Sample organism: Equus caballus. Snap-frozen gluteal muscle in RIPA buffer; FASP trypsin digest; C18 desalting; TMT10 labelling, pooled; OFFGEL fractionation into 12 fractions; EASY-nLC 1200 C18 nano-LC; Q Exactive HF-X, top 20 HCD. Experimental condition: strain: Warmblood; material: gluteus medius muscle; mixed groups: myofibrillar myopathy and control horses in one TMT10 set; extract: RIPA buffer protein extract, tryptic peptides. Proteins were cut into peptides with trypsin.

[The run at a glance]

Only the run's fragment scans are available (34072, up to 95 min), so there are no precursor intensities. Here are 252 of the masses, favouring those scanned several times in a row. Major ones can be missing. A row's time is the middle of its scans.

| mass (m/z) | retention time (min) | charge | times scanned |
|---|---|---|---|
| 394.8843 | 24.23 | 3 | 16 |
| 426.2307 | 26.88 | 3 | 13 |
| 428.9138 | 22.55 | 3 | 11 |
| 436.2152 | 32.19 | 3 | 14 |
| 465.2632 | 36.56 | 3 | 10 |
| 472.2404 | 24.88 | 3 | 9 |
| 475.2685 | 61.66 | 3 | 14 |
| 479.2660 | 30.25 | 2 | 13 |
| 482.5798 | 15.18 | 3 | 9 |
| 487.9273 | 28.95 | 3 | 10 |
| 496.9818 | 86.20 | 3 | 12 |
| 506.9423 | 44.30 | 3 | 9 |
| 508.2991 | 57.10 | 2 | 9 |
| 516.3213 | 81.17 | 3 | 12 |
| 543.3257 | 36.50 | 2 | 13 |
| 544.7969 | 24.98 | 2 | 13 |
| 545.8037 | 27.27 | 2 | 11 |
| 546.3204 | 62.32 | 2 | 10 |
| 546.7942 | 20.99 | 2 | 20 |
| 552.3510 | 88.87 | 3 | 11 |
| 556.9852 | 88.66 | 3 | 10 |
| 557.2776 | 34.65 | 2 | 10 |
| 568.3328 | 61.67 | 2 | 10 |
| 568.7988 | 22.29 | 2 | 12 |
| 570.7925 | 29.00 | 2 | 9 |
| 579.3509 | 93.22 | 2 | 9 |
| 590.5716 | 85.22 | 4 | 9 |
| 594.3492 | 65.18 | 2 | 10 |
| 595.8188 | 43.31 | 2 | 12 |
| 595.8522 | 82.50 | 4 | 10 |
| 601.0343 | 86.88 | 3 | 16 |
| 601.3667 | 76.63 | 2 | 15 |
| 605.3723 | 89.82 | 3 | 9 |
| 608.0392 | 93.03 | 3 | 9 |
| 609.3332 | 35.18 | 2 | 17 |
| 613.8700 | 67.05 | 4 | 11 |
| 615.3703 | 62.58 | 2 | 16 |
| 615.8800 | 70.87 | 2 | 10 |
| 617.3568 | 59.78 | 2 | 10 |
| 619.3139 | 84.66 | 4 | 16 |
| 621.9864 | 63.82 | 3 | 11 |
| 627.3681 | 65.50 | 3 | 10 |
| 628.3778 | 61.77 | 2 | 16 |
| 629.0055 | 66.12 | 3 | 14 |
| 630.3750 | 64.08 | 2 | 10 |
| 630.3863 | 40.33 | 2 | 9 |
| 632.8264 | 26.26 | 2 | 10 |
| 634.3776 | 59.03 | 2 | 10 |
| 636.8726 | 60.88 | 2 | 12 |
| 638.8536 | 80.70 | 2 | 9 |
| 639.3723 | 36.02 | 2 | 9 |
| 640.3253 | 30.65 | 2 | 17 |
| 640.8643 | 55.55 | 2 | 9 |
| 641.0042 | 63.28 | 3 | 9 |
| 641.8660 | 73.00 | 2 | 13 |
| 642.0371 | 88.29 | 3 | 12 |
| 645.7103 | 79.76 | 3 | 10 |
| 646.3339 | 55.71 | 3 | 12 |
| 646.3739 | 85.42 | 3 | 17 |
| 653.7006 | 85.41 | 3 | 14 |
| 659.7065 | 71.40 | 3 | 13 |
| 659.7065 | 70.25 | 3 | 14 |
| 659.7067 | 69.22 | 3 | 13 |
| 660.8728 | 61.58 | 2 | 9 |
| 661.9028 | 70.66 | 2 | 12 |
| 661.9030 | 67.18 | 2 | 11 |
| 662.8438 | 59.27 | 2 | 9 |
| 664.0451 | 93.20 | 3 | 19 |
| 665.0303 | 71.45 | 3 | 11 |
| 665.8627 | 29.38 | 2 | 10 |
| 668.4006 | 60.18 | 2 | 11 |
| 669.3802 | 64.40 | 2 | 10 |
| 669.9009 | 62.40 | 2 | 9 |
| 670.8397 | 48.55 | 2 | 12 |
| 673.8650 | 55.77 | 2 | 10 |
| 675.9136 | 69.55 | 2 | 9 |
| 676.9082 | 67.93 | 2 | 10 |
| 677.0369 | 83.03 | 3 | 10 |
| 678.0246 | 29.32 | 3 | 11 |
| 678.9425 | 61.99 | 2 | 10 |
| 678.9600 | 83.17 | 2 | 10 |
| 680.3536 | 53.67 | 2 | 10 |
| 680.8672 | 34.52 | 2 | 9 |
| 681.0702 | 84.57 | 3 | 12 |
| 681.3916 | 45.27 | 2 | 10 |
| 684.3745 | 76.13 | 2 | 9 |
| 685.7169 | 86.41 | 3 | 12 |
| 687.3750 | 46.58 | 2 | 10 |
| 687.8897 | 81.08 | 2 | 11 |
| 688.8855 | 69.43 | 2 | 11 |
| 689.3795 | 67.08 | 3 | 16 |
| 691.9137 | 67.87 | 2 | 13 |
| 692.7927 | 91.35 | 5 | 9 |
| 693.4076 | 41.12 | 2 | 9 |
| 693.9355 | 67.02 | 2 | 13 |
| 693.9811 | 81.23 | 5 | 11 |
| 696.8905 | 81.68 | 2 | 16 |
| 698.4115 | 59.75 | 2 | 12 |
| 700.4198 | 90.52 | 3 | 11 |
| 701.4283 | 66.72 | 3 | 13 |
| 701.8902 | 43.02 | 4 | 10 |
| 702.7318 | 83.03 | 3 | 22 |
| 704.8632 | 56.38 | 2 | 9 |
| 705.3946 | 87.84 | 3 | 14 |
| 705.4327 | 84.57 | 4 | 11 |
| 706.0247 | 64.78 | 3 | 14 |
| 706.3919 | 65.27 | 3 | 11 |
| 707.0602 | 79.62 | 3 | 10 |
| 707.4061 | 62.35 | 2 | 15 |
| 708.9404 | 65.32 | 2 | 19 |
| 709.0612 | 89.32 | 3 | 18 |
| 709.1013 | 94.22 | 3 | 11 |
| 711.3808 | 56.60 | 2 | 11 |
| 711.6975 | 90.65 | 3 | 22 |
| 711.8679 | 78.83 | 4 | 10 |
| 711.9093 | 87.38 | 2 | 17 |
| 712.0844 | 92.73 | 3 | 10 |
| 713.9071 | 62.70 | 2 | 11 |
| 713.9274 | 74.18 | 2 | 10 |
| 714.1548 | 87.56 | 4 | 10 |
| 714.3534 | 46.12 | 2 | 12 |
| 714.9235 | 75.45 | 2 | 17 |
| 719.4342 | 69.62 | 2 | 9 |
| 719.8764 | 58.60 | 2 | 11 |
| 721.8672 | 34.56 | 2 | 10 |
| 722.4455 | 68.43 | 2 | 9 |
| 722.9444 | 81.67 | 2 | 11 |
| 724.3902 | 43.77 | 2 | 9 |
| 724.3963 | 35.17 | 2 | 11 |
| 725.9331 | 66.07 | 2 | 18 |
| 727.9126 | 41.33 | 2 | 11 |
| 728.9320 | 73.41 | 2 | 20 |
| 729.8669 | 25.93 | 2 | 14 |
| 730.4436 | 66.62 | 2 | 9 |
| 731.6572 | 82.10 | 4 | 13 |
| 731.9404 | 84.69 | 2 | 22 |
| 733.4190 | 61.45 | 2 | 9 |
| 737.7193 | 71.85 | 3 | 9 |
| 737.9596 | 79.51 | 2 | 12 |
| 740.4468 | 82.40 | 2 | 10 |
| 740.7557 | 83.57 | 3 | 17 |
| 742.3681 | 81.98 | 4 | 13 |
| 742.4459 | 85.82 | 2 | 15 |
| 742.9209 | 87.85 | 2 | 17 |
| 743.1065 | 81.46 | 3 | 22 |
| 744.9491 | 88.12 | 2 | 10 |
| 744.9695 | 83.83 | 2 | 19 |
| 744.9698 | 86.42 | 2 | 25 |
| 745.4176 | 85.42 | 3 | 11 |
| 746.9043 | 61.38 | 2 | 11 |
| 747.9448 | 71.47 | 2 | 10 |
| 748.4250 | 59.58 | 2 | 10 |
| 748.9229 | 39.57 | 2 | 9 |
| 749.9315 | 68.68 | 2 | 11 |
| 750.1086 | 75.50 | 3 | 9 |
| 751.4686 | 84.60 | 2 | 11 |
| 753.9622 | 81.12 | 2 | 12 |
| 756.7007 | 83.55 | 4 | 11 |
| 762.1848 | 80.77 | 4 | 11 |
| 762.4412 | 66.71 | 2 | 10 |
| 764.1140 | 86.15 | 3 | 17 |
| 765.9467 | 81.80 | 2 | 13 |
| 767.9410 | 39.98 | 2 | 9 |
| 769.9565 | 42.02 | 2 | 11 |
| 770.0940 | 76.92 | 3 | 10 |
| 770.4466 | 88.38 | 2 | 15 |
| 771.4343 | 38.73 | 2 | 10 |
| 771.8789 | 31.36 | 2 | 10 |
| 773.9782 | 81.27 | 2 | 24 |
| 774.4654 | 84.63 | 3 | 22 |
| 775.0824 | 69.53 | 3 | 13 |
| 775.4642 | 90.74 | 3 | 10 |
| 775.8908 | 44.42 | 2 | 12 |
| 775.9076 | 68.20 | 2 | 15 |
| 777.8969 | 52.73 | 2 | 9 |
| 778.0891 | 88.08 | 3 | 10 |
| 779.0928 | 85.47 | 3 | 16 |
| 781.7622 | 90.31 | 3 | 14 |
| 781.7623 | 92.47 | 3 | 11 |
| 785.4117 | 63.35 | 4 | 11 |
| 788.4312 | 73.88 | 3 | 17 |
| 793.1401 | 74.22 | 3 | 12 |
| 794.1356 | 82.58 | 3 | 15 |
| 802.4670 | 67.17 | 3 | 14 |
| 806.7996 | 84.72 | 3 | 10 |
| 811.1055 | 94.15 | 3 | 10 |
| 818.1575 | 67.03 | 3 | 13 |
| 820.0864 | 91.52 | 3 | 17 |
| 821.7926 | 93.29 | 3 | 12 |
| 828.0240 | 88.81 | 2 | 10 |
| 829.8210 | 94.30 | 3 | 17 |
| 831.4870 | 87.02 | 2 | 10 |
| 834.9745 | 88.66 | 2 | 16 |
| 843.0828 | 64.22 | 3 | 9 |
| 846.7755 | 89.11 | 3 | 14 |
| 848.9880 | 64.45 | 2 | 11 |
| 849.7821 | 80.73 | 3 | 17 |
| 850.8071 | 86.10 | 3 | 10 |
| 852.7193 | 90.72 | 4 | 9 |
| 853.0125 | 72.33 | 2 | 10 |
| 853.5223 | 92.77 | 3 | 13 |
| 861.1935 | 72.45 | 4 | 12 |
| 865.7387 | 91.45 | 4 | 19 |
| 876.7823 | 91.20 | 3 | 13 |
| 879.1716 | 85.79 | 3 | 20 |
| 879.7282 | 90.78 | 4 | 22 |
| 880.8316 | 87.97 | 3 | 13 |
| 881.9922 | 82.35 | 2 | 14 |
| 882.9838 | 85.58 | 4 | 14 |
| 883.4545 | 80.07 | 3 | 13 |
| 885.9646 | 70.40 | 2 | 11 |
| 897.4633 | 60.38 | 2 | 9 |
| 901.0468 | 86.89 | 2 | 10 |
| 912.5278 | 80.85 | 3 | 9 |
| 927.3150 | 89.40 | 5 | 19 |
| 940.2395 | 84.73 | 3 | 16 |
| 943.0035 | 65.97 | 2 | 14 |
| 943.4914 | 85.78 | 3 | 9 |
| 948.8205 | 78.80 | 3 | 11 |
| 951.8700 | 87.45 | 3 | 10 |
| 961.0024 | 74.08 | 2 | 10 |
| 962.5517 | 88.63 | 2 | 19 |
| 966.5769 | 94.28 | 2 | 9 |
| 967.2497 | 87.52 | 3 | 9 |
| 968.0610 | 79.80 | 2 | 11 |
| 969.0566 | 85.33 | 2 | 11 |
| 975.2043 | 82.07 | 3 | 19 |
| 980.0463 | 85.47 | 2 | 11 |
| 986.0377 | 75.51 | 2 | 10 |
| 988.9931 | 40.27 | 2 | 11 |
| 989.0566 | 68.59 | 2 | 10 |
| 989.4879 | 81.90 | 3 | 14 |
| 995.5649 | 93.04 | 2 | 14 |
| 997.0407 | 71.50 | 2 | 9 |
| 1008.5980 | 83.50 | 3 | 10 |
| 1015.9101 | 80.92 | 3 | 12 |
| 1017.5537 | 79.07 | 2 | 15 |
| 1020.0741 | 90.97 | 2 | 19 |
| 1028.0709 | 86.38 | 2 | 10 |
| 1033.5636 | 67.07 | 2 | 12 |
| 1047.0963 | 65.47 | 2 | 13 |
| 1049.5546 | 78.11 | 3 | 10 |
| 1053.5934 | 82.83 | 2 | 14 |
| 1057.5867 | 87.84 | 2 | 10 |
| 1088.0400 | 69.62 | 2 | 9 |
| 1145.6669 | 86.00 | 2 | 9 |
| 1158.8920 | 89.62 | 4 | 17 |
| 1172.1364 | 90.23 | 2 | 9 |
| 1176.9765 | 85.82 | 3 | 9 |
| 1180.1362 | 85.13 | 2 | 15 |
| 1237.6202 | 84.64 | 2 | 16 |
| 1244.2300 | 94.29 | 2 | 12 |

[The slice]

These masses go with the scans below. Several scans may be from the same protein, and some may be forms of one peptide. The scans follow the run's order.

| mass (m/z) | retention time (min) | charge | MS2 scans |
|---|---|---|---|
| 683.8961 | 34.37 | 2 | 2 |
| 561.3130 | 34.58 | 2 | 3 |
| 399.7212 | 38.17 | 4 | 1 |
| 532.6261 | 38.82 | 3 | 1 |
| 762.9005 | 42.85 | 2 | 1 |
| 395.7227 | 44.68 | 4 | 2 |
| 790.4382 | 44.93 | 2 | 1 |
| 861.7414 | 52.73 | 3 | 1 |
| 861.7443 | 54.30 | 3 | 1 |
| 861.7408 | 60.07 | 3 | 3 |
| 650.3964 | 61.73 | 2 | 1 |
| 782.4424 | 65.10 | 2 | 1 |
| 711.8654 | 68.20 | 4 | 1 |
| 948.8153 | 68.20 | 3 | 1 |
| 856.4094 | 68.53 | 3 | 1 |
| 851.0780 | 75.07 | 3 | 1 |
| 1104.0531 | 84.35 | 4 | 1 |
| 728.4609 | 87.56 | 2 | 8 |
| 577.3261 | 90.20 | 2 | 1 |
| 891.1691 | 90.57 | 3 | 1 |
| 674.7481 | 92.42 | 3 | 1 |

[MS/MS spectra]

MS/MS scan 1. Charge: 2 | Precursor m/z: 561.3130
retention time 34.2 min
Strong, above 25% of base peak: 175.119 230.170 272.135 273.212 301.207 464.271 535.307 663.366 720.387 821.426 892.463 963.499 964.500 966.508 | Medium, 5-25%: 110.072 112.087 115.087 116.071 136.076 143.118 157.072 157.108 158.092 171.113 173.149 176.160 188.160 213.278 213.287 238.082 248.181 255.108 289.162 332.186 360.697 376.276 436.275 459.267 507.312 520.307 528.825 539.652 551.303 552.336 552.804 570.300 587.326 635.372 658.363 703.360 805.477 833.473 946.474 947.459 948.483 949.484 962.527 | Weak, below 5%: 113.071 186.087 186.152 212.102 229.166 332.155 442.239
Marked peaks:
m/z 175.119: y1 +R
m/z 289.162: y2 +N
m/z 459.267: y4 +GI
m/z 587.326: y5 +Q
m/z 658.363: y6 +A
m/z 821.426: y7 +Y
m/z 301.207: b1 +[TMT6plex]-A
m/z 464.271: b2 +Y
m/z 535.307: b3 +A
m/z 663.366: b4 +Q
m/z 720.387: b5 +G
m/z 833.473: b6 +I
m/z 157.108: y1-H2O
m/z 158.092: y1-NH3
m/z 272.135: y2-NH3
m/z 442.239: y4-NH3
m/z 570.300: y5-NH3
m/z 703.360: b5-NH3
m/z 273.212: a1
m/z 436.275: a2
m/z 507.312: a3
m/z 635.372: a4
m/z 805.477: a6
m/z 552.804: prec-NH3^2
m/z 143.118: internal GI-CO
m/z 171.113: internal GI
m/z 186.087: internal QG
m/z 112.087: imm. R-NH3
m/z 136.076: imm. Y
m/z 230.170: tag ion
Best match: [TMT6plex]-AYAQGINR (99%)

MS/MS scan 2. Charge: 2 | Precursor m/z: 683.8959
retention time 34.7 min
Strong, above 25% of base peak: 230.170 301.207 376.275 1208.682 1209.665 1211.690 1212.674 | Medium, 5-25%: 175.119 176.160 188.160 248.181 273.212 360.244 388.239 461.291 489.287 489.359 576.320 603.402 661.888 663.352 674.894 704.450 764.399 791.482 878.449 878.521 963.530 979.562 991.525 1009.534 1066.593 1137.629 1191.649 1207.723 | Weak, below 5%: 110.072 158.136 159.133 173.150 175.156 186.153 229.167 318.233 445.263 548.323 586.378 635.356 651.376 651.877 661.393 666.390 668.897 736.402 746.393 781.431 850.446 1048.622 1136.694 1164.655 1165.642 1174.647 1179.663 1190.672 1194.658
Marked peaks:
m/z 376.275: y1 +K[TMT6plex]
m/z 489.359: y2 +L
m/z 603.402: y3 +N
m/z 704.450: y4 +T
m/z 791.482: y5 +S
m/z 878.521: y6 +S
m/z 979.562: y7 +T
m/z 1066.593: y8 +S
m/z 301.207: b1 +[TMT6plex]-A
m/z 388.239: b2 +S
m/z 489.287: b3 +T
m/z 576.320: b4 +S
m/z 663.352: b5 +S
m/z 764.399: b6 +T
m/z 878.449: b7 +N
m/z 991.525: b8 +L
m/z 586.378: y3-NH3
m/z 746.393: b6-H2O
m/z 273.212: a1
m/z 360.244: a2
m/z 461.291: a3
m/z 548.323: a4
m/z 635.356: a5
m/z 736.402: a6
m/z 850.446: a7
m/z 963.530: a8
m/z 674.894: prec-H2O^2
m/z 230.170: tag ion
Best match: [TMT6plex]-ASTSSTNLK[TMT6plex] (99%)

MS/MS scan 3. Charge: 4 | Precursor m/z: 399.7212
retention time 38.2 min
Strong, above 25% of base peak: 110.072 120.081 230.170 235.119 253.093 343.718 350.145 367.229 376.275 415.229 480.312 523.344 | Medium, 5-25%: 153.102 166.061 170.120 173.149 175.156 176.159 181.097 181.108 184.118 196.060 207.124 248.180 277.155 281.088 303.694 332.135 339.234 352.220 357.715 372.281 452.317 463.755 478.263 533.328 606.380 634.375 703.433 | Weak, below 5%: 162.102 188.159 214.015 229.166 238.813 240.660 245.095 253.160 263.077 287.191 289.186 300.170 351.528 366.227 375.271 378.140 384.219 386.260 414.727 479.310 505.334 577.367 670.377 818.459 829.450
Marked peaks:
m/z 376.275: y1 +K[TMT6plex]
m/z 523.344: y2 +F
m/z 670.377: y3 +M[Oxidation]
m/z 384.219: y4^2 +P
m/z 367.229: b1 +[TMT6plex]-H
m/z 184.118: b1^2
m/z 480.312: b2 +L
m/z 240.660: b2^2
m/z 577.367: b3 +P
m/z 289.186: b3^2
m/z 357.715: b4^2 +H
m/z 238.813: b4^3
m/z 829.450: b5 +D
m/z 415.229: b5^2
m/z 277.155: b5^3
m/z 463.755: b6^2 +P
m/z 505.334: y2-H2O
m/z 606.380: y3-CH4SO
m/z 703.433: y4-CH4SO
m/z 352.220: y4-CH4SO^2
m/z 818.459: y5-CH4SO
m/z 339.234: a1
m/z 452.317: a2
m/z 207.124: internal PH-CO
m/z 235.119: internal PH
m/z 245.095: internal PM[Oxidation]
m/z 253.093: internal HD
m/z 350.145: internal PHD
m/z 110.072: imm. H
m/z 120.081: imm. F
m/z 230.170: tag ion
Best match: [TMT6plex]-HLPHDPM[Oxidation]FK[TMT6plex] (99%)

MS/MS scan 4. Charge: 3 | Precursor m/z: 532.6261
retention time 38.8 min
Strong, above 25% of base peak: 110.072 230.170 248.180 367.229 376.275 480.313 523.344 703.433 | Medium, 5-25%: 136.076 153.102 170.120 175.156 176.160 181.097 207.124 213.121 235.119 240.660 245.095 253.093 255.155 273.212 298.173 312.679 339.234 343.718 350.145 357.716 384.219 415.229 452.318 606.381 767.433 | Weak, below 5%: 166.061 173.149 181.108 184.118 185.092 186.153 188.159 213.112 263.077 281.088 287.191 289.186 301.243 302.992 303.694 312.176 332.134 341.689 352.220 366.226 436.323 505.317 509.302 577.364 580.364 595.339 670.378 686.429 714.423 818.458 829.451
The same neutral mass as scan 3, in a different charge state. Recurring here: that scan's b3^2, b4^2, b5, b5^2, y1, y2, y3 and y4^2.
Marked peaks:
m/z 376.275: y1 +K[TMT6plex]
m/z 523.344: y2 +F
m/z 670.378: y3 +M[Oxidation]
m/z 767.433: y4 +P
m/z 384.219: y4^2
m/z 367.229: b1 +[TMT6plex]-H
m/z 184.118: b1^2
m/z 480.313: b2 +L
m/z 240.660: b2^2
m/z 577.364: b3 +P
m/z 289.186: b3^2
m/z 714.423: b4 +H
m/z 357.716: b4^2
m/z 829.451: b5 +D
m/z 415.229: b5^2
m/z 606.381: y3-CH4SO
m/z 703.433: y4-CH4SO
m/z 352.220: y4-CH4SO^2
m/z 818.458: y5-CH4SO
m/z 339.234: a1
m/z 452.318: a2
m/z 686.429: a4
m/z 207.124: internal PH-CO
m/z 235.119: internal PH
m/z 245.095: internal PM[Oxidation]
m/z 253.093: internal HD
m/z 350.145: internal PHD
m/z 110.072: imm. H
m/z 230.170: tag ion
Best match: [TMT6plex]-HLPHDPM[Oxidation]FK[TMT6plex] (99%)

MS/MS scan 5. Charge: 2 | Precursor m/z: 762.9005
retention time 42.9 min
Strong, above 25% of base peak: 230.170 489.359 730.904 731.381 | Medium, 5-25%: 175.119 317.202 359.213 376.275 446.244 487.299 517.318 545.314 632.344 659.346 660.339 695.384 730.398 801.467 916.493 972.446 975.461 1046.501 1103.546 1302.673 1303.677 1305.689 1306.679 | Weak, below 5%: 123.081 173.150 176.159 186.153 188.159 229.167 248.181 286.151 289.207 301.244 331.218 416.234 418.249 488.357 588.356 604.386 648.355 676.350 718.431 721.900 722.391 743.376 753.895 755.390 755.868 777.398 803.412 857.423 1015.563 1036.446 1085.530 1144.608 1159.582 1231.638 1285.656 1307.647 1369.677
Marked peaks:
m/z 376.275: y1 +K[TMT6plex]
m/z 489.359: y2 +I
m/z 604.386: y3 +D
m/z 718.431: y4 +N
m/z 317.202: b1 +[TMT6plex]-S
m/z 446.244: b2 +E
m/z 545.314: b3 +V
m/z 660.339: b4 +D
m/z 1036.446: b7 +M[Oxidation]ND
m/z 801.467: y5-CH4SO
m/z 916.493: y6-CH4SO
m/z 1015.563: y7-CH4SO
m/z 1144.608: y8-CH4SO
m/z 743.376: b5-CH4SO
m/z 857.423: b6-CH4SO
m/z 972.446: b7-CH4SO
m/z 1085.530: b8-CH4SO
m/z 289.207: a1
m/z 418.249: a2
m/z 517.318: a3
m/z 632.344: a4
m/z 730.904: prec-CH4SO^2
m/z 753.895: prec-H2O^2
m/z 230.170: tag ion
Best match: [TMT6plex]-SEVDM[Oxidation]NDIK[TMT6plex] (99%)

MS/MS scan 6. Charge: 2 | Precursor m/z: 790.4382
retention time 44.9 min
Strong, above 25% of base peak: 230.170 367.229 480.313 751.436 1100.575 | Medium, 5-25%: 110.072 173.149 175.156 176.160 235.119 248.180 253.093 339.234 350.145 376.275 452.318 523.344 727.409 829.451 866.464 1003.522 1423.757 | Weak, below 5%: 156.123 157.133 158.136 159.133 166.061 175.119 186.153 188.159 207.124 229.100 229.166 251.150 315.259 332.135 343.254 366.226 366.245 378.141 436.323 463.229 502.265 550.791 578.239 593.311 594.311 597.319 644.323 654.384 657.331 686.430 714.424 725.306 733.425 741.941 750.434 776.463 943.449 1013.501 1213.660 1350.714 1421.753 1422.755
Compared with scan 3, the neutral mass is about 15.99 Da lighter. The peaks in common include that scan's b1, b2, b5, y1 and y2. Shifted by that mass: that scan's y3 to 654.384.
Marked peaks:
m/z 376.275: y1 +K[TMT6plex]
m/z 523.344: y2 +F
m/z 654.384: y3 +M
m/z 751.436: y4 +P
m/z 866.464: y5 +D
m/z 1003.522: y6 +H
m/z 502.265: y6^2
m/z 1100.575: y7 +P
m/z 550.791: y7^2
m/z 1213.660: y8 +L
m/z 367.229: b1 +[TMT6plex]-H
m/z 480.313: b2 +L
m/z 714.424: b4 +PH
m/z 829.451: b5 +D
m/z 733.425: y4-H2O
m/z 339.234: a1
m/z 452.318: a2
m/z 686.430: a4
m/z 207.124: internal PH-CO
m/z 229.100: internal PM
m/z 235.119: internal PH
m/z 253.093: internal HD
m/z 350.145: internal PHD
m/z 463.229: internal LPHD
m/z 578.239: internal PHDPM
m/z 725.306: internal PHDPMF
m/z 110.072: imm. H
m/z 230.170: tag ion
Best match: [TMT6plex]-HLPHDPMFK[TMT6plex] (99%)

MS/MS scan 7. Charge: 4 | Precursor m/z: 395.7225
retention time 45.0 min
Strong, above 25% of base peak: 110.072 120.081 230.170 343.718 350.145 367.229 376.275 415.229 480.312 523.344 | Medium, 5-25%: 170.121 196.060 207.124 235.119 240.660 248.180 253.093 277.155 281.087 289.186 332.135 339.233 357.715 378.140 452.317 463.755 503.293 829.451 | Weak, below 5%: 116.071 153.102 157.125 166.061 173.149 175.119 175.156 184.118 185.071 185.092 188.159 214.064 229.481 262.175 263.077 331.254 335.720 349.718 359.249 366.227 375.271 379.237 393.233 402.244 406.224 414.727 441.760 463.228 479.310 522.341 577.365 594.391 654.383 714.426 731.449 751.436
Same neutral mass as scan 6, in a different charge state and at about the same time. The peaks in common include scan 6's b1, b2, b4, b5, y1, y2, y3 and y4.
Marked peaks:
m/z 376.275: y1 +K[TMT6plex]
m/z 523.344: y2 +F
m/z 262.175: y2^2
m/z 654.383: y3 +M
m/z 751.436: y4 +P
m/z 367.229: b1 +[TMT6plex]-H
m/z 184.118: b1^2
m/z 480.312: b2 +L
m/z 240.660: b2^2
m/z 577.365: b3 +P
m/z 289.186: b3^2
m/z 714.426: b4 +H
m/z 357.715: b4^2
m/z 829.451: b5 +D
m/z 415.229: b5^2
m/z 277.155: b5^3
m/z 463.755: b6^2 +P
m/z 359.249: y1-NH3
m/z 406.224: b5-H2O^2
m/z 339.233: a1
m/z 452.317: a2
m/z 207.124: internal PH-CO
m/z 235.119: internal PH
m/z 253.093: internal HD
m/z 350.145: internal PHD
m/z 463.228: internal LPHD
m/z 110.072: imm. H
m/z 120.081: imm. F
m/z 230.170: tag ion
Best match: [TMT6plex]-HLPHDPMFK[TMT6plex] (99%)

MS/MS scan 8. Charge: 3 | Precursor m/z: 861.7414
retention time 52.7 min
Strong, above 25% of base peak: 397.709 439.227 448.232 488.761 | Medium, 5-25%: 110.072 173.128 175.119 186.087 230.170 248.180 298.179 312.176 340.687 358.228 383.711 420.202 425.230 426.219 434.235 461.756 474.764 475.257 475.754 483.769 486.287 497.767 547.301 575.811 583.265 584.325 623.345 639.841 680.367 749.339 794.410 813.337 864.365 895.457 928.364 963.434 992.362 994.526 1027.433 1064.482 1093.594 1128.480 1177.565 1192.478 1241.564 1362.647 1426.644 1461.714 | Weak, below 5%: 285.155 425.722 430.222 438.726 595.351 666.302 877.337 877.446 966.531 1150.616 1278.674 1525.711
Marked peaks:
m/z 175.119: y1 +R
m/z 420.202: y4 +GGM
m/z 583.265: y5 +Y
m/z 877.337: y7 +M[Oxidation]M[Oxidation]
m/z 992.362: y8 +D
m/z 1192.478: y10 +TV
m/z 358.228: b1 +[TMT6plex]-Q
m/z 486.287: b2 +Q
m/z 623.345: b3 +H
m/z 312.176: b3^2
m/z 680.367: b4 +G
m/z 340.687: b4^2
m/z 794.410: b5 +N
m/z 397.709: b5^2
m/z 895.457: b6 +T
m/z 448.232: b6^2
m/z 994.526: b7 +V
m/z 497.767: b7^2
m/z 1093.594: b8 +V
m/z 547.301: b8^2
m/z 1150.616: b9 +G
m/z 575.811: b9^2
m/z 1278.674: b10 +Q
m/z 639.841: b10^2
m/z 666.302: y6-CH4SO
m/z 813.337: y7-CH4SO
m/z 928.364: y8-CH4SO
m/z 1027.433: y9-CH4SO
m/z 1128.480: y10-CH4SO
m/z 1241.564: y11-CH4SO
m/z 1426.644: y13-CH4SO
m/z 1525.711: y14-CH4SO
m/z 877.446: b6-H2O
m/z 439.227: b6-H2O^2
m/z 488.761: b7-H2O^2
m/z 595.351: a3
m/z 966.531: a7
m/z 186.087: internal GQ
m/z 285.155: internal VGQ
m/z 110.072: imm. H
m/z 230.170: tag ion
Best match: [TMT6plex]-QQHGNTVVGQITVDM[Oxidation]M[Oxidation]YGGMR (99%)

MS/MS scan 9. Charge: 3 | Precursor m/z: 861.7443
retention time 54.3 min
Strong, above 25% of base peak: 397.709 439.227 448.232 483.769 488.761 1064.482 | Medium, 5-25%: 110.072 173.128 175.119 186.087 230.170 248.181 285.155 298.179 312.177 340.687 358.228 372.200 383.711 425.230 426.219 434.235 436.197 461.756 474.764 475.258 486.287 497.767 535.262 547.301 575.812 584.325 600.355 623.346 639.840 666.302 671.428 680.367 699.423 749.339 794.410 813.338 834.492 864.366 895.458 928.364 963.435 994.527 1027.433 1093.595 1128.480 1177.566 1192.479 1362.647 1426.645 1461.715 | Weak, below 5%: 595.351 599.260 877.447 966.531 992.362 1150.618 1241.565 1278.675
The same precursor as scan 8, but 2 min later. A modification may sit on another residue here, which would move the fragments between the two sites. The peaks in common include that scan's b8^2, b9, b9^2, b10, b10^2, y1, y8 and y10.
Marked peaks:
m/z 175.119: y1 +R
m/z 436.197: y4 +GGM[Oxidation]
m/z 599.260: y5 +Y
m/z 992.362: y8 +DMM[Oxidation]
m/z 1192.479: y10 +TV
m/z 358.228: b1 +[TMT6plex]-Q
m/z 486.287: b2 +Q
m/z 623.346: b3 +H
m/z 312.177: b3^2
m/z 680.367: b4 +G
m/z 340.687: b4^2
m/z 794.410: b5 +N
m/z 397.709: b5^2
m/z 895.458: b6 +T
m/z 448.232: b6^2
m/z 994.527: b7 +V
m/z 497.767: b7^2
m/z 1093.595: b8 +V
m/z 547.301: b8^2
m/z 1150.618: b9 +G
m/z 575.812: b9^2
m/z 1278.675: b10 +Q
m/z 639.840: b10^2
m/z 372.200: y4-CH4SO
m/z 535.262: y5-CH4SO
m/z 813.338: y7-CH4SO
m/z 928.364: y8-CH4SO
m/z 1027.433: y9-CH4SO
m/z 1128.480: y10-CH4SO
m/z 1241.565: y11-CH4SO
m/z 1426.645: y13-CH4SO
m/z 877.447: b6-H2O
m/z 439.227: b6-H2O^2
m/z 488.761: b7-H2O^2
m/z 595.351: a3
m/z 966.531: a7
m/z 186.087: internal GQ
m/z 285.155: internal VGQ
m/z 110.072: imm. H
m/z 230.170: tag ion
Best match: [TMT6plex]-QQHGNTVVGQITVDMM[Oxidation]YGGM[Oxidation]R (50%); else [TMT6plex]-QQHGNTVVGQITVDM[Oxidation]MYGGM[Oxidation]R (45%)

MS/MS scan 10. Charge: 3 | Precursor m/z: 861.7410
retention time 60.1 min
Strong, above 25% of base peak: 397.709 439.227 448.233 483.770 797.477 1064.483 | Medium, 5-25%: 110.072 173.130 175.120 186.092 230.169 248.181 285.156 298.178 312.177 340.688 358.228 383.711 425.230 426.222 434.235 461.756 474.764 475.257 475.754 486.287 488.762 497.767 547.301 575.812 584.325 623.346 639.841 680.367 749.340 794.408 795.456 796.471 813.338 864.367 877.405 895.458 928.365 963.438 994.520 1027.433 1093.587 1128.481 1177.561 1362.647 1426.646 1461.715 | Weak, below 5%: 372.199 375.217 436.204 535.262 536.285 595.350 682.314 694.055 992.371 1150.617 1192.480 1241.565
Marked peaks:
m/z 175.120: y1 +R
m/z 992.371: y8
m/z 1192.480: y10 +TV
m/z 358.228: b1 +[TMT6plex]-Q
m/z 486.287: b2 +Q
m/z 623.346: b3 +H
m/z 312.177: b3^2
m/z 680.367: b4 +G
m/z 340.688: b4^2
m/z 794.408: b5 +N
m/z 397.709: b5^2
m/z 895.458: b6 +T
m/z 448.233: b6^2
m/z 994.520: b7 +V
m/z 497.767: b7^2
m/z 1093.587: b8 +V
m/z 547.301: b8^2
m/z 1150.617: b9 +G
m/z 575.812: b9^2
m/z 639.841: b10^2 +Q
m/z 372.199: y4-CH4SO
m/z 535.262: y5-CH4SO
m/z 813.338: y7-CH4SO
m/z 928.365: y8-CH4SO
m/z 1027.433: y9-CH4SO
m/z 1128.481: y10-CH4SO
m/z 1241.565: y11-CH4SO
m/z 1426.646: y13-CH4SO
m/z 439.227: b6-H2O^2
m/z 488.762: b7-H2O^2
m/z 595.350: a3
m/z 285.156: internal VGQ
m/z 110.072: imm. H
m/z 230.169: tag ion
Best match: [TMT6plex]-QQHGNTVVGQITVDMM[Oxidation]YGGM[Oxidation]R (45%); else [TMT6plex]-QQHGNTVVGQITVDM[Oxidation]MYGGM[Oxidation]R (40%); else [TMT6plex]-QQHGNTVVGQITVDM[Oxidation]M[Oxidation]YGGMR (15%)

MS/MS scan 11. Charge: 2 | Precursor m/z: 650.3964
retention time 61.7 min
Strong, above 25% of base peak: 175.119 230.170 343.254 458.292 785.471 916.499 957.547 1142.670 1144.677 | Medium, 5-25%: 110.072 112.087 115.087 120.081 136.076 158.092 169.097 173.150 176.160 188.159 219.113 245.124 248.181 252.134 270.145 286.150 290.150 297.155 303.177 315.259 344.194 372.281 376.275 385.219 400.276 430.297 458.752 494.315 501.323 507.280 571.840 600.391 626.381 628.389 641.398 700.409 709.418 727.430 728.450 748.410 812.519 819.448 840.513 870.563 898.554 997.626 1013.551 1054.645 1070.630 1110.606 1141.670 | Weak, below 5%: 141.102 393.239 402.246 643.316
Marked peaks:
m/z 175.119: y1 +R
m/z 303.177: y3 +GA
m/z 402.246: y4 +V
m/z 700.409: y7 +QGI
m/z 957.547: y10 +GTV
m/z 343.254: b1 +[TMT6plex]-L
m/z 400.276: b2 +G
m/z 501.323: b3 +T
m/z 600.391: b4 +V
m/z 728.450: b5 +Q
m/z 785.471: b6 +G
m/z 898.554: b7 +I
m/z 997.626: b8 +V
m/z 1054.645: b9 +G
m/z 158.092: y1-NH3
m/z 286.150: y3-NH3
m/z 385.219: y4-NH3
m/z 315.259: a1
m/z 372.281: a2
m/z 870.563: a7
m/z 641.398: prec-H2O^2
m/z 112.087: imm. R-NH3
m/z 230.170: tag ion
Best match: [TMT6plex]-LGTVQGIVGAR (99%)

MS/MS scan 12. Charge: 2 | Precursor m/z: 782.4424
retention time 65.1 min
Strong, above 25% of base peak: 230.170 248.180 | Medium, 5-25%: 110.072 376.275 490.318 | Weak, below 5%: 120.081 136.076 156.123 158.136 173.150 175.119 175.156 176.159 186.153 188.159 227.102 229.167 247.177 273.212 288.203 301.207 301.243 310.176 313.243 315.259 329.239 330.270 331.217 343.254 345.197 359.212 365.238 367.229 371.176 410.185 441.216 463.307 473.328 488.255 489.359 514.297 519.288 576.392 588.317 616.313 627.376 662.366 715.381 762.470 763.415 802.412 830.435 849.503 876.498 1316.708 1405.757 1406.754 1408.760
Marked peaks:
m/z 376.275: y1 +K[TMT6plex]
m/z 463.307: y2 +S
m/z 576.392: y3 +L
m/z 762.470: y4 +W
m/z 849.503: y5 +S
m/z 359.212: b1 +[TMT6plex]-E
m/z 488.255: b2 +E
m/z 616.313: b3 +Q
m/z 715.381: b4 +V
m/z 802.412: b5 +S
m/z 331.217: a1
m/z 588.317: a3
m/z 230.170: tag ion
Best match: [TMT6plex]-EEQVSWLSK[TMT6plex] (90%)

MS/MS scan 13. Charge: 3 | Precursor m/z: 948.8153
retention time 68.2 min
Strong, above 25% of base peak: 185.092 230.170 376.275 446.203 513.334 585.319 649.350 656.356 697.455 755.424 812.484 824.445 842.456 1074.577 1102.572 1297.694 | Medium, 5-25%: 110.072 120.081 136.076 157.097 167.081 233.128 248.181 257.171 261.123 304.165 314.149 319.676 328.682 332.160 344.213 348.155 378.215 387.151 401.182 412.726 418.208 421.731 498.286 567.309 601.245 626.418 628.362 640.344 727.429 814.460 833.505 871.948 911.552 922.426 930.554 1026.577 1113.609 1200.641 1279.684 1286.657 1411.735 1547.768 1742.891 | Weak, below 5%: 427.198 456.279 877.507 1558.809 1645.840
Marked peaks:
m/z 376.275: y1 +K[TMT6plex]
m/z 513.334: y2 +H
m/z 257.171: y2^2
m/z 626.418: y3 +L
m/z 697.455: y4 +A
m/z 812.484: y5 +D
m/z 911.552: y6 +V
m/z 456.279: y6^2
m/z 1026.577: y7 +D
m/z 1113.609: y8 +S
m/z 1200.641: y9 +S
m/z 1297.694: y10 +P
m/z 649.350: y10^2
m/z 1411.735: y11 +N
m/z 1558.809: y12 +F
m/z 1645.840: y13 +S
m/z 1742.891: y14 +P
m/z 871.948: y14^2
m/z 344.213: b2 +[TMT6plex]-GG
m/z 498.286: b4 +PG
m/z 585.319: b5 +S
m/z 656.356: b6 +A
m/z 755.424: b7 +V
m/z 842.456: b8 +S
m/z 1102.572: b10 +PY
m/z 1286.657: b12 +PS
m/z 1547.768: b14 +FN
m/z 1279.684: y10-H2O
m/z 640.344: y10-H2O^2
m/z 567.309: b5-H2O
m/z 824.445: b8-H2O
m/z 628.362: a6
m/z 727.429: a7
m/z 814.460: a8
m/z 1074.577: a10
m/z 157.097: internal SP-CO
m/z 167.081: internal SP-H2O
m/z 185.092: internal SP
m/z 233.128: internal PY-CO
m/z 261.123: internal PY
m/z 314.149: internal PSF-H2O
m/z 332.160: internal PSF
m/z 348.155: internal SPY
m/z 387.151: internal PSSD
m/z 446.203: internal PSFN
m/z 601.245: internal PSSDVD
m/z 110.072: imm. H
m/z 120.081: imm. F
m/z 136.076: imm. Y
m/z 230.170: tag ion
Best match: [TMT6plex]-GGPGSAVSPYPSFNPSSDVDALHK[TMT6plex] (99%)

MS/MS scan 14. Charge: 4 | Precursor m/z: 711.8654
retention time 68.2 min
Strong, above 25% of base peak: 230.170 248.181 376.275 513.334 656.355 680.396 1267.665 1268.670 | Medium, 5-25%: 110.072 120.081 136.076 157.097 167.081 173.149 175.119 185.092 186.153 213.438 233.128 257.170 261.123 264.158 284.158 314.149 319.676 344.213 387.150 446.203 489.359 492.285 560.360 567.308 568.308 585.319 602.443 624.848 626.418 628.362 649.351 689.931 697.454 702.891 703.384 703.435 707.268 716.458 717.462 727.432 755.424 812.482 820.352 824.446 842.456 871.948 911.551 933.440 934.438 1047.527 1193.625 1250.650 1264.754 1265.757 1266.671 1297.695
Same neutral mass as scan 13, at another charge and at about the same time. Recurring here: scan 13's y2^2, y3, y4, y5, y6, y10, y10^2 and y14^2.
Marked peaks:
m/z 376.275: y1 +K[TMT6plex]
m/z 513.334: y2 +H
m/z 257.170: y2^2
m/z 626.418: y3 +L
m/z 697.454: y4 +A
m/z 812.482: y5 +D
m/z 911.551: y6 +V
m/z 1297.695: y10
m/z 649.351: y10^2
m/z 871.948: y14^2
m/z 344.213: b2 +[TMT6plex]-GG
m/z 585.319: b5 +PGS
m/z 656.355: b6 +A
m/z 755.424: b7 +V
m/z 842.456: b8 +S
m/z 567.308: b5-H2O
m/z 824.446: b8-H2O
m/z 628.362: a6
m/z 727.432: a7
m/z 157.097: internal SP-CO
m/z 167.081: internal SP-H2O
m/z 185.092: internal SP
m/z 233.128: internal PY-CO
m/z 261.123: internal PY
m/z 284.158: internal VSP
m/z 387.150: internal PSSD
m/z 446.203: internal PSFN
m/z 110.072: imm. H
m/z 120.081: imm. F
m/z 136.076: imm. Y
m/z 230.170: tag ion
Best match: [TMT6plex]-GGPGSAVSPYPSFNPSSDVDALHK[TMT6plex] (99%)

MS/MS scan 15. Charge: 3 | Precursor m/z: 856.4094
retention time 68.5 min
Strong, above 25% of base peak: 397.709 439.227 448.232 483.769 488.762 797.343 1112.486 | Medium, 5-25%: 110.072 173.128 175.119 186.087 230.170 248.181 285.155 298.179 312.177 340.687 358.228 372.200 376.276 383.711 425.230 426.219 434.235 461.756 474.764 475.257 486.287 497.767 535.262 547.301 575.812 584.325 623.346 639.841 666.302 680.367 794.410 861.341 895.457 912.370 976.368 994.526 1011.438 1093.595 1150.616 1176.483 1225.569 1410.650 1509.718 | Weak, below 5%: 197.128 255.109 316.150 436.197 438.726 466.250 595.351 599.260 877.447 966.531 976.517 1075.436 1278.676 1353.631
Relative to scan 8, this peptide measures about 16.00 Da lighter. The peaks in common include scan 8's b7^2, b8, b8^2, b9, b9^2, b10, b10^2 and y1. Shifted by that mass: that scan's y7 to 861.341, y8 to 976.368, y10 to 1176.483.
Marked peaks:
m/z 175.119: y1 +R
m/z 436.197: y4 +GGM[Oxidation]
m/z 599.260: y5 +Y
m/z 861.341: y7 +MM
m/z 976.368: y8 +D
m/z 1075.436: y9 +V
m/z 1176.483: y10 +T
m/z 358.228: b1 +[TMT6plex]-Q
m/z 486.287: b2 +Q
m/z 623.346: b3 +H
m/z 312.177: b3^2
m/z 680.367: b4 +G
m/z 340.687: b4^2
m/z 794.410: b5 +N
m/z 397.709: b5^2
m/z 895.457: b6 +T
m/z 448.232: b6^2
m/z 994.526: b7 +V
m/z 497.767: b7^2
m/z 1093.595: b8 +V
m/z 547.301: b8^2
m/z 1150.616: b9 +G
m/z 575.812: b9^2
m/z 1278.676: b10 +Q
m/z 639.841: b10^2
m/z 372.200: y4-CH4SO
m/z 535.262: y5-CH4SO
m/z 666.302: y6-CH4SO
m/z 797.343: y7-CH4SO
m/z 912.370: y8-CH4SO
m/z 1011.438: y9-CH4SO
m/z 1112.486: y10-CH4SO
m/z 1225.569: y11-CH4SO
m/z 1353.631: y12-CH4SO
m/z 1410.650: y13-CH4SO
m/z 1509.718: y14-CH4SO
m/z 877.447: b6-H2O
m/z 439.227: b6-H2O^2
m/z 976.517: b7-H2O
m/z 488.762: b7-H2O^2
m/z 595.351: a3
m/z 966.531: a7
m/z 186.087: internal GQ
m/z 285.155: internal VGQ
m/z 316.150: internal TVD
m/z 110.072: imm. H
m/z 230.170: tag ion
Best match: [TMT6plex]-QQHGNTVVGQITVDMMYGGM[Oxidation]R (98%)

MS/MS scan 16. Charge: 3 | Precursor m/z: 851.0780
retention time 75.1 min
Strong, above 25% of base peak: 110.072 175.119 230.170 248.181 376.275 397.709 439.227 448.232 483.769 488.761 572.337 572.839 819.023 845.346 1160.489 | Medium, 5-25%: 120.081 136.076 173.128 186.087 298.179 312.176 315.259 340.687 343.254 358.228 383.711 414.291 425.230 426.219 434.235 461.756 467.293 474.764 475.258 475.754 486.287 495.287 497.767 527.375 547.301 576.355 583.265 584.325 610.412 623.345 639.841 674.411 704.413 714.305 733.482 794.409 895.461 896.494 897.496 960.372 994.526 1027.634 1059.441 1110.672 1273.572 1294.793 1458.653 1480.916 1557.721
Relative to scan 15, the neutral mass is about 15.99 Da lighter. Shared peaks include scan 15's b5^2, b6, b6^2, b7, b7^2, b8^2, b10^2 and y1. Moved by the same mass: scan 15's y5 to 583.265, y7 to 845.346, y8 to 960.372, y9 to 1059.441, y10 to 1160.489.
Marked peaks:
m/z 175.119: y1 +R
m/z 583.265: y5
m/z 714.305: y6 +M
m/z 845.346: y7 +M
m/z 960.372: y8 +D
m/z 1059.441: y9 +V
m/z 1160.489: y10 +T
m/z 1273.572: y11 +I
m/z 1458.653: y13 +GQ
m/z 1557.721: y14 +V
m/z 358.228: b1 +[TMT6plex]-Q
m/z 486.287: b2 +Q
m/z 623.345: b3 +H
m/z 312.176: b3^2
m/z 340.687: b4^2 +G
m/z 794.409: b5 +N
m/z 397.709: b5^2
m/z 895.461: b6 +T
m/z 448.232: b6^2
m/z 994.526: b7 +V
m/z 497.767: b7^2
m/z 547.301: b8^2 +V
m/z 639.841: b10^2 +GQ
m/z 439.227: b6-H2O^2
m/z 488.761: b7-H2O^2
m/z 186.087: internal GQ
m/z 110.072: imm. H
m/z 136.076: imm. Y
m/z 230.170: tag ion
Best match: [TMT6plex]-QQHGNTVVGQITVDMMYGGMR (99%)
Probably mixed in: [TMT6plex]-IALM[Oxidation]PLLQAEK[TMT6plex] (2+), giving y1 376.275, b2 414.291, b3 527.375, y3 576.355, b4 674.411, y4 704.413, y7 1027.634

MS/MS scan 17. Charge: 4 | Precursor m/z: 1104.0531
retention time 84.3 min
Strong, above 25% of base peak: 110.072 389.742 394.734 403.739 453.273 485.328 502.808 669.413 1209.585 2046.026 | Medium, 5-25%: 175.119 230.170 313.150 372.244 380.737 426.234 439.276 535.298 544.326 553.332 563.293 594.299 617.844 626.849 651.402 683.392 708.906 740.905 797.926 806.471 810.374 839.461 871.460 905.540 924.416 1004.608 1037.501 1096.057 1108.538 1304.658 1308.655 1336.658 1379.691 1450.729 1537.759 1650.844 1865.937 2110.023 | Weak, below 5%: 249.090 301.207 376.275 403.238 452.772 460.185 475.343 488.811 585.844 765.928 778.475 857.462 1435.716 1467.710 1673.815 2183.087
Marked peaks:
m/z 175.119: y1 +R
m/z 594.299: y5
m/z 810.374: y7 +SE
m/z 924.416: y8 +N
m/z 1037.501: y9 +L
m/z 1108.538: y10 +A
m/z 1209.585: y11 +T
m/z 1308.655: y12 +V
m/z 1379.691: y13 +A
m/z 1450.729: y14 +A
m/z 1537.759: y15 +S
m/z 1650.844: y16 +L
m/z 1865.937: y18 +SQ
m/z 2110.023: y20 +PM[Oxidation]
m/z 1336.658: y25^2
m/z 301.207: b1 +[TMT6plex]-A
m/z 372.244: b2 +A
m/z 485.328: b3 +L
m/z 669.413: b5 +PS
m/z 806.471: b6 +H
m/z 403.739: b6^2
m/z 905.540: b7 +V
m/z 453.273: b7^2
m/z 1004.608: b8 +V
m/z 502.808: b8^2
m/z 553.332: b9^2 +T
m/z 626.849: b10^2 +M[Oxidation]
m/z 683.392: b11^2 +L
m/z 740.905: b12^2 +D
m/z 797.926: b13^2 +N
m/z 871.460: b14^2 +F
m/z 2046.026: y20-CH4SO
m/z 2183.087: y21-CH4SO
m/z 1304.658: y25-CH4SO^2
m/z 651.402: b5-H2O
m/z 394.734: b6-H2O^2
m/z 544.326: b9-H2O^2
m/z 617.844: b10-H2O^2
m/z 778.475: a6
m/z 249.090: internal TM[Oxidation]
m/z 313.150: internal PTN
m/z 426.234: internal PTNL
m/z 460.185: internal PM[Oxidation]SQ
m/z 563.293: internal PTNLH
m/z 110.072: imm. H
m/z 230.170: tag ion
Best match: [TMT6plex]-AALPSHVVTM[Oxidation]LDNFPTNLHPM[Oxidation]SQLSAAVTALNSESNFAR (99%)

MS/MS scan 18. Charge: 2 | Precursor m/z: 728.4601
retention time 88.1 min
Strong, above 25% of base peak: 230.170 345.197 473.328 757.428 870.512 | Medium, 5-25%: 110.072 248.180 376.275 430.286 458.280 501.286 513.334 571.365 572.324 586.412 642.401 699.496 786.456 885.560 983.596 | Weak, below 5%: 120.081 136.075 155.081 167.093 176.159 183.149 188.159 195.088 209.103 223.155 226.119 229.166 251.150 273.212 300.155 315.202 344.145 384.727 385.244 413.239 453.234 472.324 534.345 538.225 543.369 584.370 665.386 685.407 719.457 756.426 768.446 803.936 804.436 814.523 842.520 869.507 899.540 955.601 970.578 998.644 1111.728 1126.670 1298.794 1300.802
Marked peaks:
m/z 376.275: y1 +K[TMT6plex]
m/z 473.328: y2 +P
m/z 586.412: y3 +I
m/z 699.496: y4 +L
m/z 814.523: y5 +D
m/z 885.560: y6 +A
m/z 998.644: y7 +L
m/z 1111.728: y8 +I
m/z 345.197: b1 +[TMT6plex]-D
m/z 458.280: b2 +I
m/z 571.365: b3 +L
m/z 642.401: b4 +A
m/z 757.428: b5 +D
m/z 870.512: b6 +L
m/z 983.596: b7 +I
m/z 430.286: a2
m/z 543.369: a3
m/z 842.520: a6
m/z 955.601: a7
m/z 719.457: prec-H2O^2
m/z 300.155: internal LAD
m/z 413.239: internal ILAD
m/z 230.170: tag ion
Best match: [TMT6plex]-DILADLIPK[TMT6plex] (99%)

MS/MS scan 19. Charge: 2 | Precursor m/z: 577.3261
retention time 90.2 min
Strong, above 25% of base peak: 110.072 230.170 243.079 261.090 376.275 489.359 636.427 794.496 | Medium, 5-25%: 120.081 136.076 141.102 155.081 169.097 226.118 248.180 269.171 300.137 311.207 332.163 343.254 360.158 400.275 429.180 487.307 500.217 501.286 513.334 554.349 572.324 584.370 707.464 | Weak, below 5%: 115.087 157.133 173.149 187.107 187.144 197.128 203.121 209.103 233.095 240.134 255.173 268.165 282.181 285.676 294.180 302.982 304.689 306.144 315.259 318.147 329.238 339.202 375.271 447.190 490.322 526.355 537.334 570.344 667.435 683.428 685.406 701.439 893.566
Marked peaks:
m/z 376.275: y1 +K[TMT6plex]
m/z 489.359: y2 +L
m/z 636.427: y3 +F
m/z 707.464: y4 +A
m/z 794.496: y5 +S
m/z 893.566: y6 +V
m/z 261.090: b2 +[Acetyl]-SM
m/z 360.158: b3 +V
m/z 447.190: b4 +S
m/z 243.079: b2-H2O
m/z 429.180: b4-H2O
m/z 500.217: b5-H2O
m/z 233.095: a2
m/z 332.163: a3
m/z 169.097: internal VS-H2O
m/z 187.107: internal VS
m/z 300.137: internal MVS-H2O
m/z 306.144: internal SAF
m/z 318.147: internal MVS
m/z 120.081: imm. F
m/z 230.170: tag ion
Best match: [Acetyl]-SMVSAFLK[TMT6plex] (99%)

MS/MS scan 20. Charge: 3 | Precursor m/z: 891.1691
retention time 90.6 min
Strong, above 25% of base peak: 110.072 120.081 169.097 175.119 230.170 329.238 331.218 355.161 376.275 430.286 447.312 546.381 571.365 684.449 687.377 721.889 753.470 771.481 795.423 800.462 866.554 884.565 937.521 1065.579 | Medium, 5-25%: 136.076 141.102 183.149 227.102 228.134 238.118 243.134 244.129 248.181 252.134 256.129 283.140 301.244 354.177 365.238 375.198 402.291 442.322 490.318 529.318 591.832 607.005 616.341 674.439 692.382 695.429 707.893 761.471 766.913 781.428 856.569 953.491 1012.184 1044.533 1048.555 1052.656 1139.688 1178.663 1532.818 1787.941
Marked peaks:
m/z 175.119: y1 +R
m/z 375.198: y3 +AE
m/z 616.341: y6 +GAI
m/z 687.377: y7 +A
m/z 800.462: y8 +L
m/z 937.521: y9 +H
m/z 1065.579: y10 +Q
m/z 1178.663: y11 +I
m/z 1532.818: y14 +PEQ
m/z 766.913: y14^2
m/z 1787.941: y17 +PAS
m/z 329.238: b1 +[TMT6plex]-V
m/z 442.322: b2 +L
m/z 571.365: b3 +E
m/z 684.449: b4 +L
m/z 771.481: b5 +S
m/z 884.565: b6 +I
m/z 1052.656: b8 +PA
m/z 1139.688: b9 +S
m/z 1048.555: y10-NH3
m/z 753.470: b5-H2O
m/z 866.554: b6-H2O
m/z 301.244: a1
m/z 856.569: a6
m/z 141.102: internal PA-CO
m/z 169.097: internal PA
m/z 227.102: internal PE
m/z 238.118: internal PAS-H2O
m/z 243.134: internal LE
m/z 256.129: internal PAS
m/z 355.161: internal PEQ
m/z 110.072: imm. H
m/z 230.170: tag ion
Best match: [TMT6plex]-VLELSIPASPEQIQHLAGAIAER (99%)

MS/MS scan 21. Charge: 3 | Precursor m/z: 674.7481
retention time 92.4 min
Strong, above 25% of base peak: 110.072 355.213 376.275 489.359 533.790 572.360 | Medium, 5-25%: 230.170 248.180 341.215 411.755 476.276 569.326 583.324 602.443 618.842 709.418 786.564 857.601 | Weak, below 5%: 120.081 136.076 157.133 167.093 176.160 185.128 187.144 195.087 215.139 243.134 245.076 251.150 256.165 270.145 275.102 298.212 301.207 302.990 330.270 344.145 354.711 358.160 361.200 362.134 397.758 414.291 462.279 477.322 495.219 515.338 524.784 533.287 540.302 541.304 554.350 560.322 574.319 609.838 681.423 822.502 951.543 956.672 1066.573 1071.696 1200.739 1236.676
Marked peaks:
m/z 376.275: y1 +K[TMT6plex]
m/z 489.359: y2 +L
m/z 602.443: y3 +L
m/z 786.564: y5 +LA
m/z 857.601: y6 +A
m/z 956.672: y7 +V
m/z 1071.696: y8 +D
m/z 1200.739: y9 +E
m/z 301.207: b1 +[TMT6plex]-A
m/z 414.291: b2 +L
m/z 515.338: b3 +T
m/z 572.360: b4 +G
m/z 709.418: b5 +H
m/z 355.213: b5^2
m/z 822.502: b6 +L
m/z 411.755: b6^2
m/z 951.543: b7 +E
m/z 476.276: b7^2
m/z 1066.573: b8 +D
m/z 533.790: b8^2
m/z 583.324: b9^2 +V
m/z 1236.676: b10 +A
m/z 618.842: b10^2
m/z 554.350: b4-H2O
m/z 524.784: b8-H2O^2
m/z 574.319: b9-H2O^2
m/z 609.838: b10-H2O^2
m/z 681.423: a5
m/z 157.133: internal AL-CO
m/z 167.093: internal GH-CO
m/z 185.128: internal AL
m/z 187.144: internal LT-CO
m/z 195.087: internal GH
m/z 215.139: internal LT
m/z 243.134: internal LE
m/z 245.076: internal ED
m/z 251.150: internal HL
m/z 256.165: internal ALA
m/z 298.212: internal LAL
m/z 344.145: internal EDV
m/z 358.160: internal LED
m/z 495.219: internal HLED
m/z 110.072: imm. H
m/z 230.170: tag ion
Best match: [TMT6plex]-ALTGHLEDVALALLK[TMT6plex] (99%)

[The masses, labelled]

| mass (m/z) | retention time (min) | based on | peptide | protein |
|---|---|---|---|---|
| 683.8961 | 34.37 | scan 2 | [TMT6plex]-ASTSSTNLK[TMT6plex] | Citrate synthase (F6XMS1) |
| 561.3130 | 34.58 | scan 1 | [TMT6plex]-AYAQGINR | Citrate synthase (F6XMS1) |
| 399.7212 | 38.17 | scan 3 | [TMT6plex]-HLPHDPM[Oxidation]FK[TMT6plex] | Citrate synthase (F6XMS1) |
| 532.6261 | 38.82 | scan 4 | [TMT6plex]-HLPHDPM[Oxidation]FK[TMT6plex] | Citrate synthase (F6XMS1) |
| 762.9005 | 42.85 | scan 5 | [TMT6plex]-SEVDM[Oxidation]NDIK[TMT6plex] | ANXA1 |
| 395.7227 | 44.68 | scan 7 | [TMT6plex]-HLPHDPMFK[TMT6plex] | Citrate synthase (F6XMS1) |
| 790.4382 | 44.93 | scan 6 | [TMT6plex]-HLPHDPMFK[TMT6plex] | Citrate synthase (F6XMS1) |
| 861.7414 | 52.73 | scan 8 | [TMT6plex]-QQHGNTVVGQITVDM[Oxidation]M[Oxidation]YGGMR | Citrate synthase (F6XMS1) |
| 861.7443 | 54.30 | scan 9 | [TMT6plex]-QQHGNTVVGQITVDMM[Oxidation]YGGM[Oxidation]R (site uncertain) | Citrate synthase (F6XMS1) |
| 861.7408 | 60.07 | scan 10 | [TMT6plex]-QQHGNTVVGQITVDMM[Oxidation]YGGM[Oxidation]R (site uncertain) | Citrate synthase (F6XMS1) |
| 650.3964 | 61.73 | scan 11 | [TMT6plex]-LGTVQGIVGAR | LAMB2 |
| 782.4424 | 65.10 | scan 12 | [TMT6plex]-EEQVSWLSK[TMT6plex] | Citrate synthase (F6XMS1) |
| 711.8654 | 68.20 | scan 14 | [TMT6plex]-GGPGSAVSPYPSFNPSSDVDALHK[TMT6plex] | ANXA1 |
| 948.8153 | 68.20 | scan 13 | [TMT6plex]-GGPGSAVSPYPSFNPSSDVDALHK[TMT6plex] | ANXA1 |
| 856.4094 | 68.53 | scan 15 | [TMT6plex]-QQHGNTVVGQITVDMMYGGM[Oxidation]R | Citrate synthase (F6XMS1) |
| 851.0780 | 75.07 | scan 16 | [TMT6plex]-QQHGNTVVGQITVDMMYGGMR | Citrate synthase (F6XMS1) |
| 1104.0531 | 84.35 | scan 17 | [TMT6plex]-AALPSHVVTM[Oxidation]LDNFPTNLHPM[Oxidation]SQLSAAVTALNSESNFAR | Citrate synthase (F6XMS1) |
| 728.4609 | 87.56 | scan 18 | [TMT6plex]-DILADLIPK[TMT6plex] | Citrate synthase (F6XMS1) |
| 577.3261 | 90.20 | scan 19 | [Acetyl]-SMVSAFLK[TMT6plex] | ANXA1 |
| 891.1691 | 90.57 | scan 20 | [TMT6plex]-VLELSIPASPEQIQHLAGAIAER | LAMB2 |
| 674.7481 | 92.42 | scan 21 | [TMT6plex]-ALTGHLEDVALALLK[TMT6plex] | ANXA1 |

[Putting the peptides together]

- Scans 1, 2, 3, 4, 6, 7, 8, 9, 10, 12, 15, 16, 17 and 18: 7 peptides of Citrate synthase (CS, F6XMS1). These scans cover residues 26-43, 53-73, 131-139, 145-191 and 367-375 of its 436 residues.
- Scans 5, 13, 14, 19 and 21: 4 peptides of Annexin A1 (ANXA1, Q8HZM6). These scans cover residues 2-9, 30-53, 99-113 and 304-312 of its 346 residues.
- Scans 11 and 20: 2 peptides of Laminin subunit beta 2 (LAMB2, F7BK38). These scans cover residues 1276-1286 and 1578-1600 of its 1836 residues.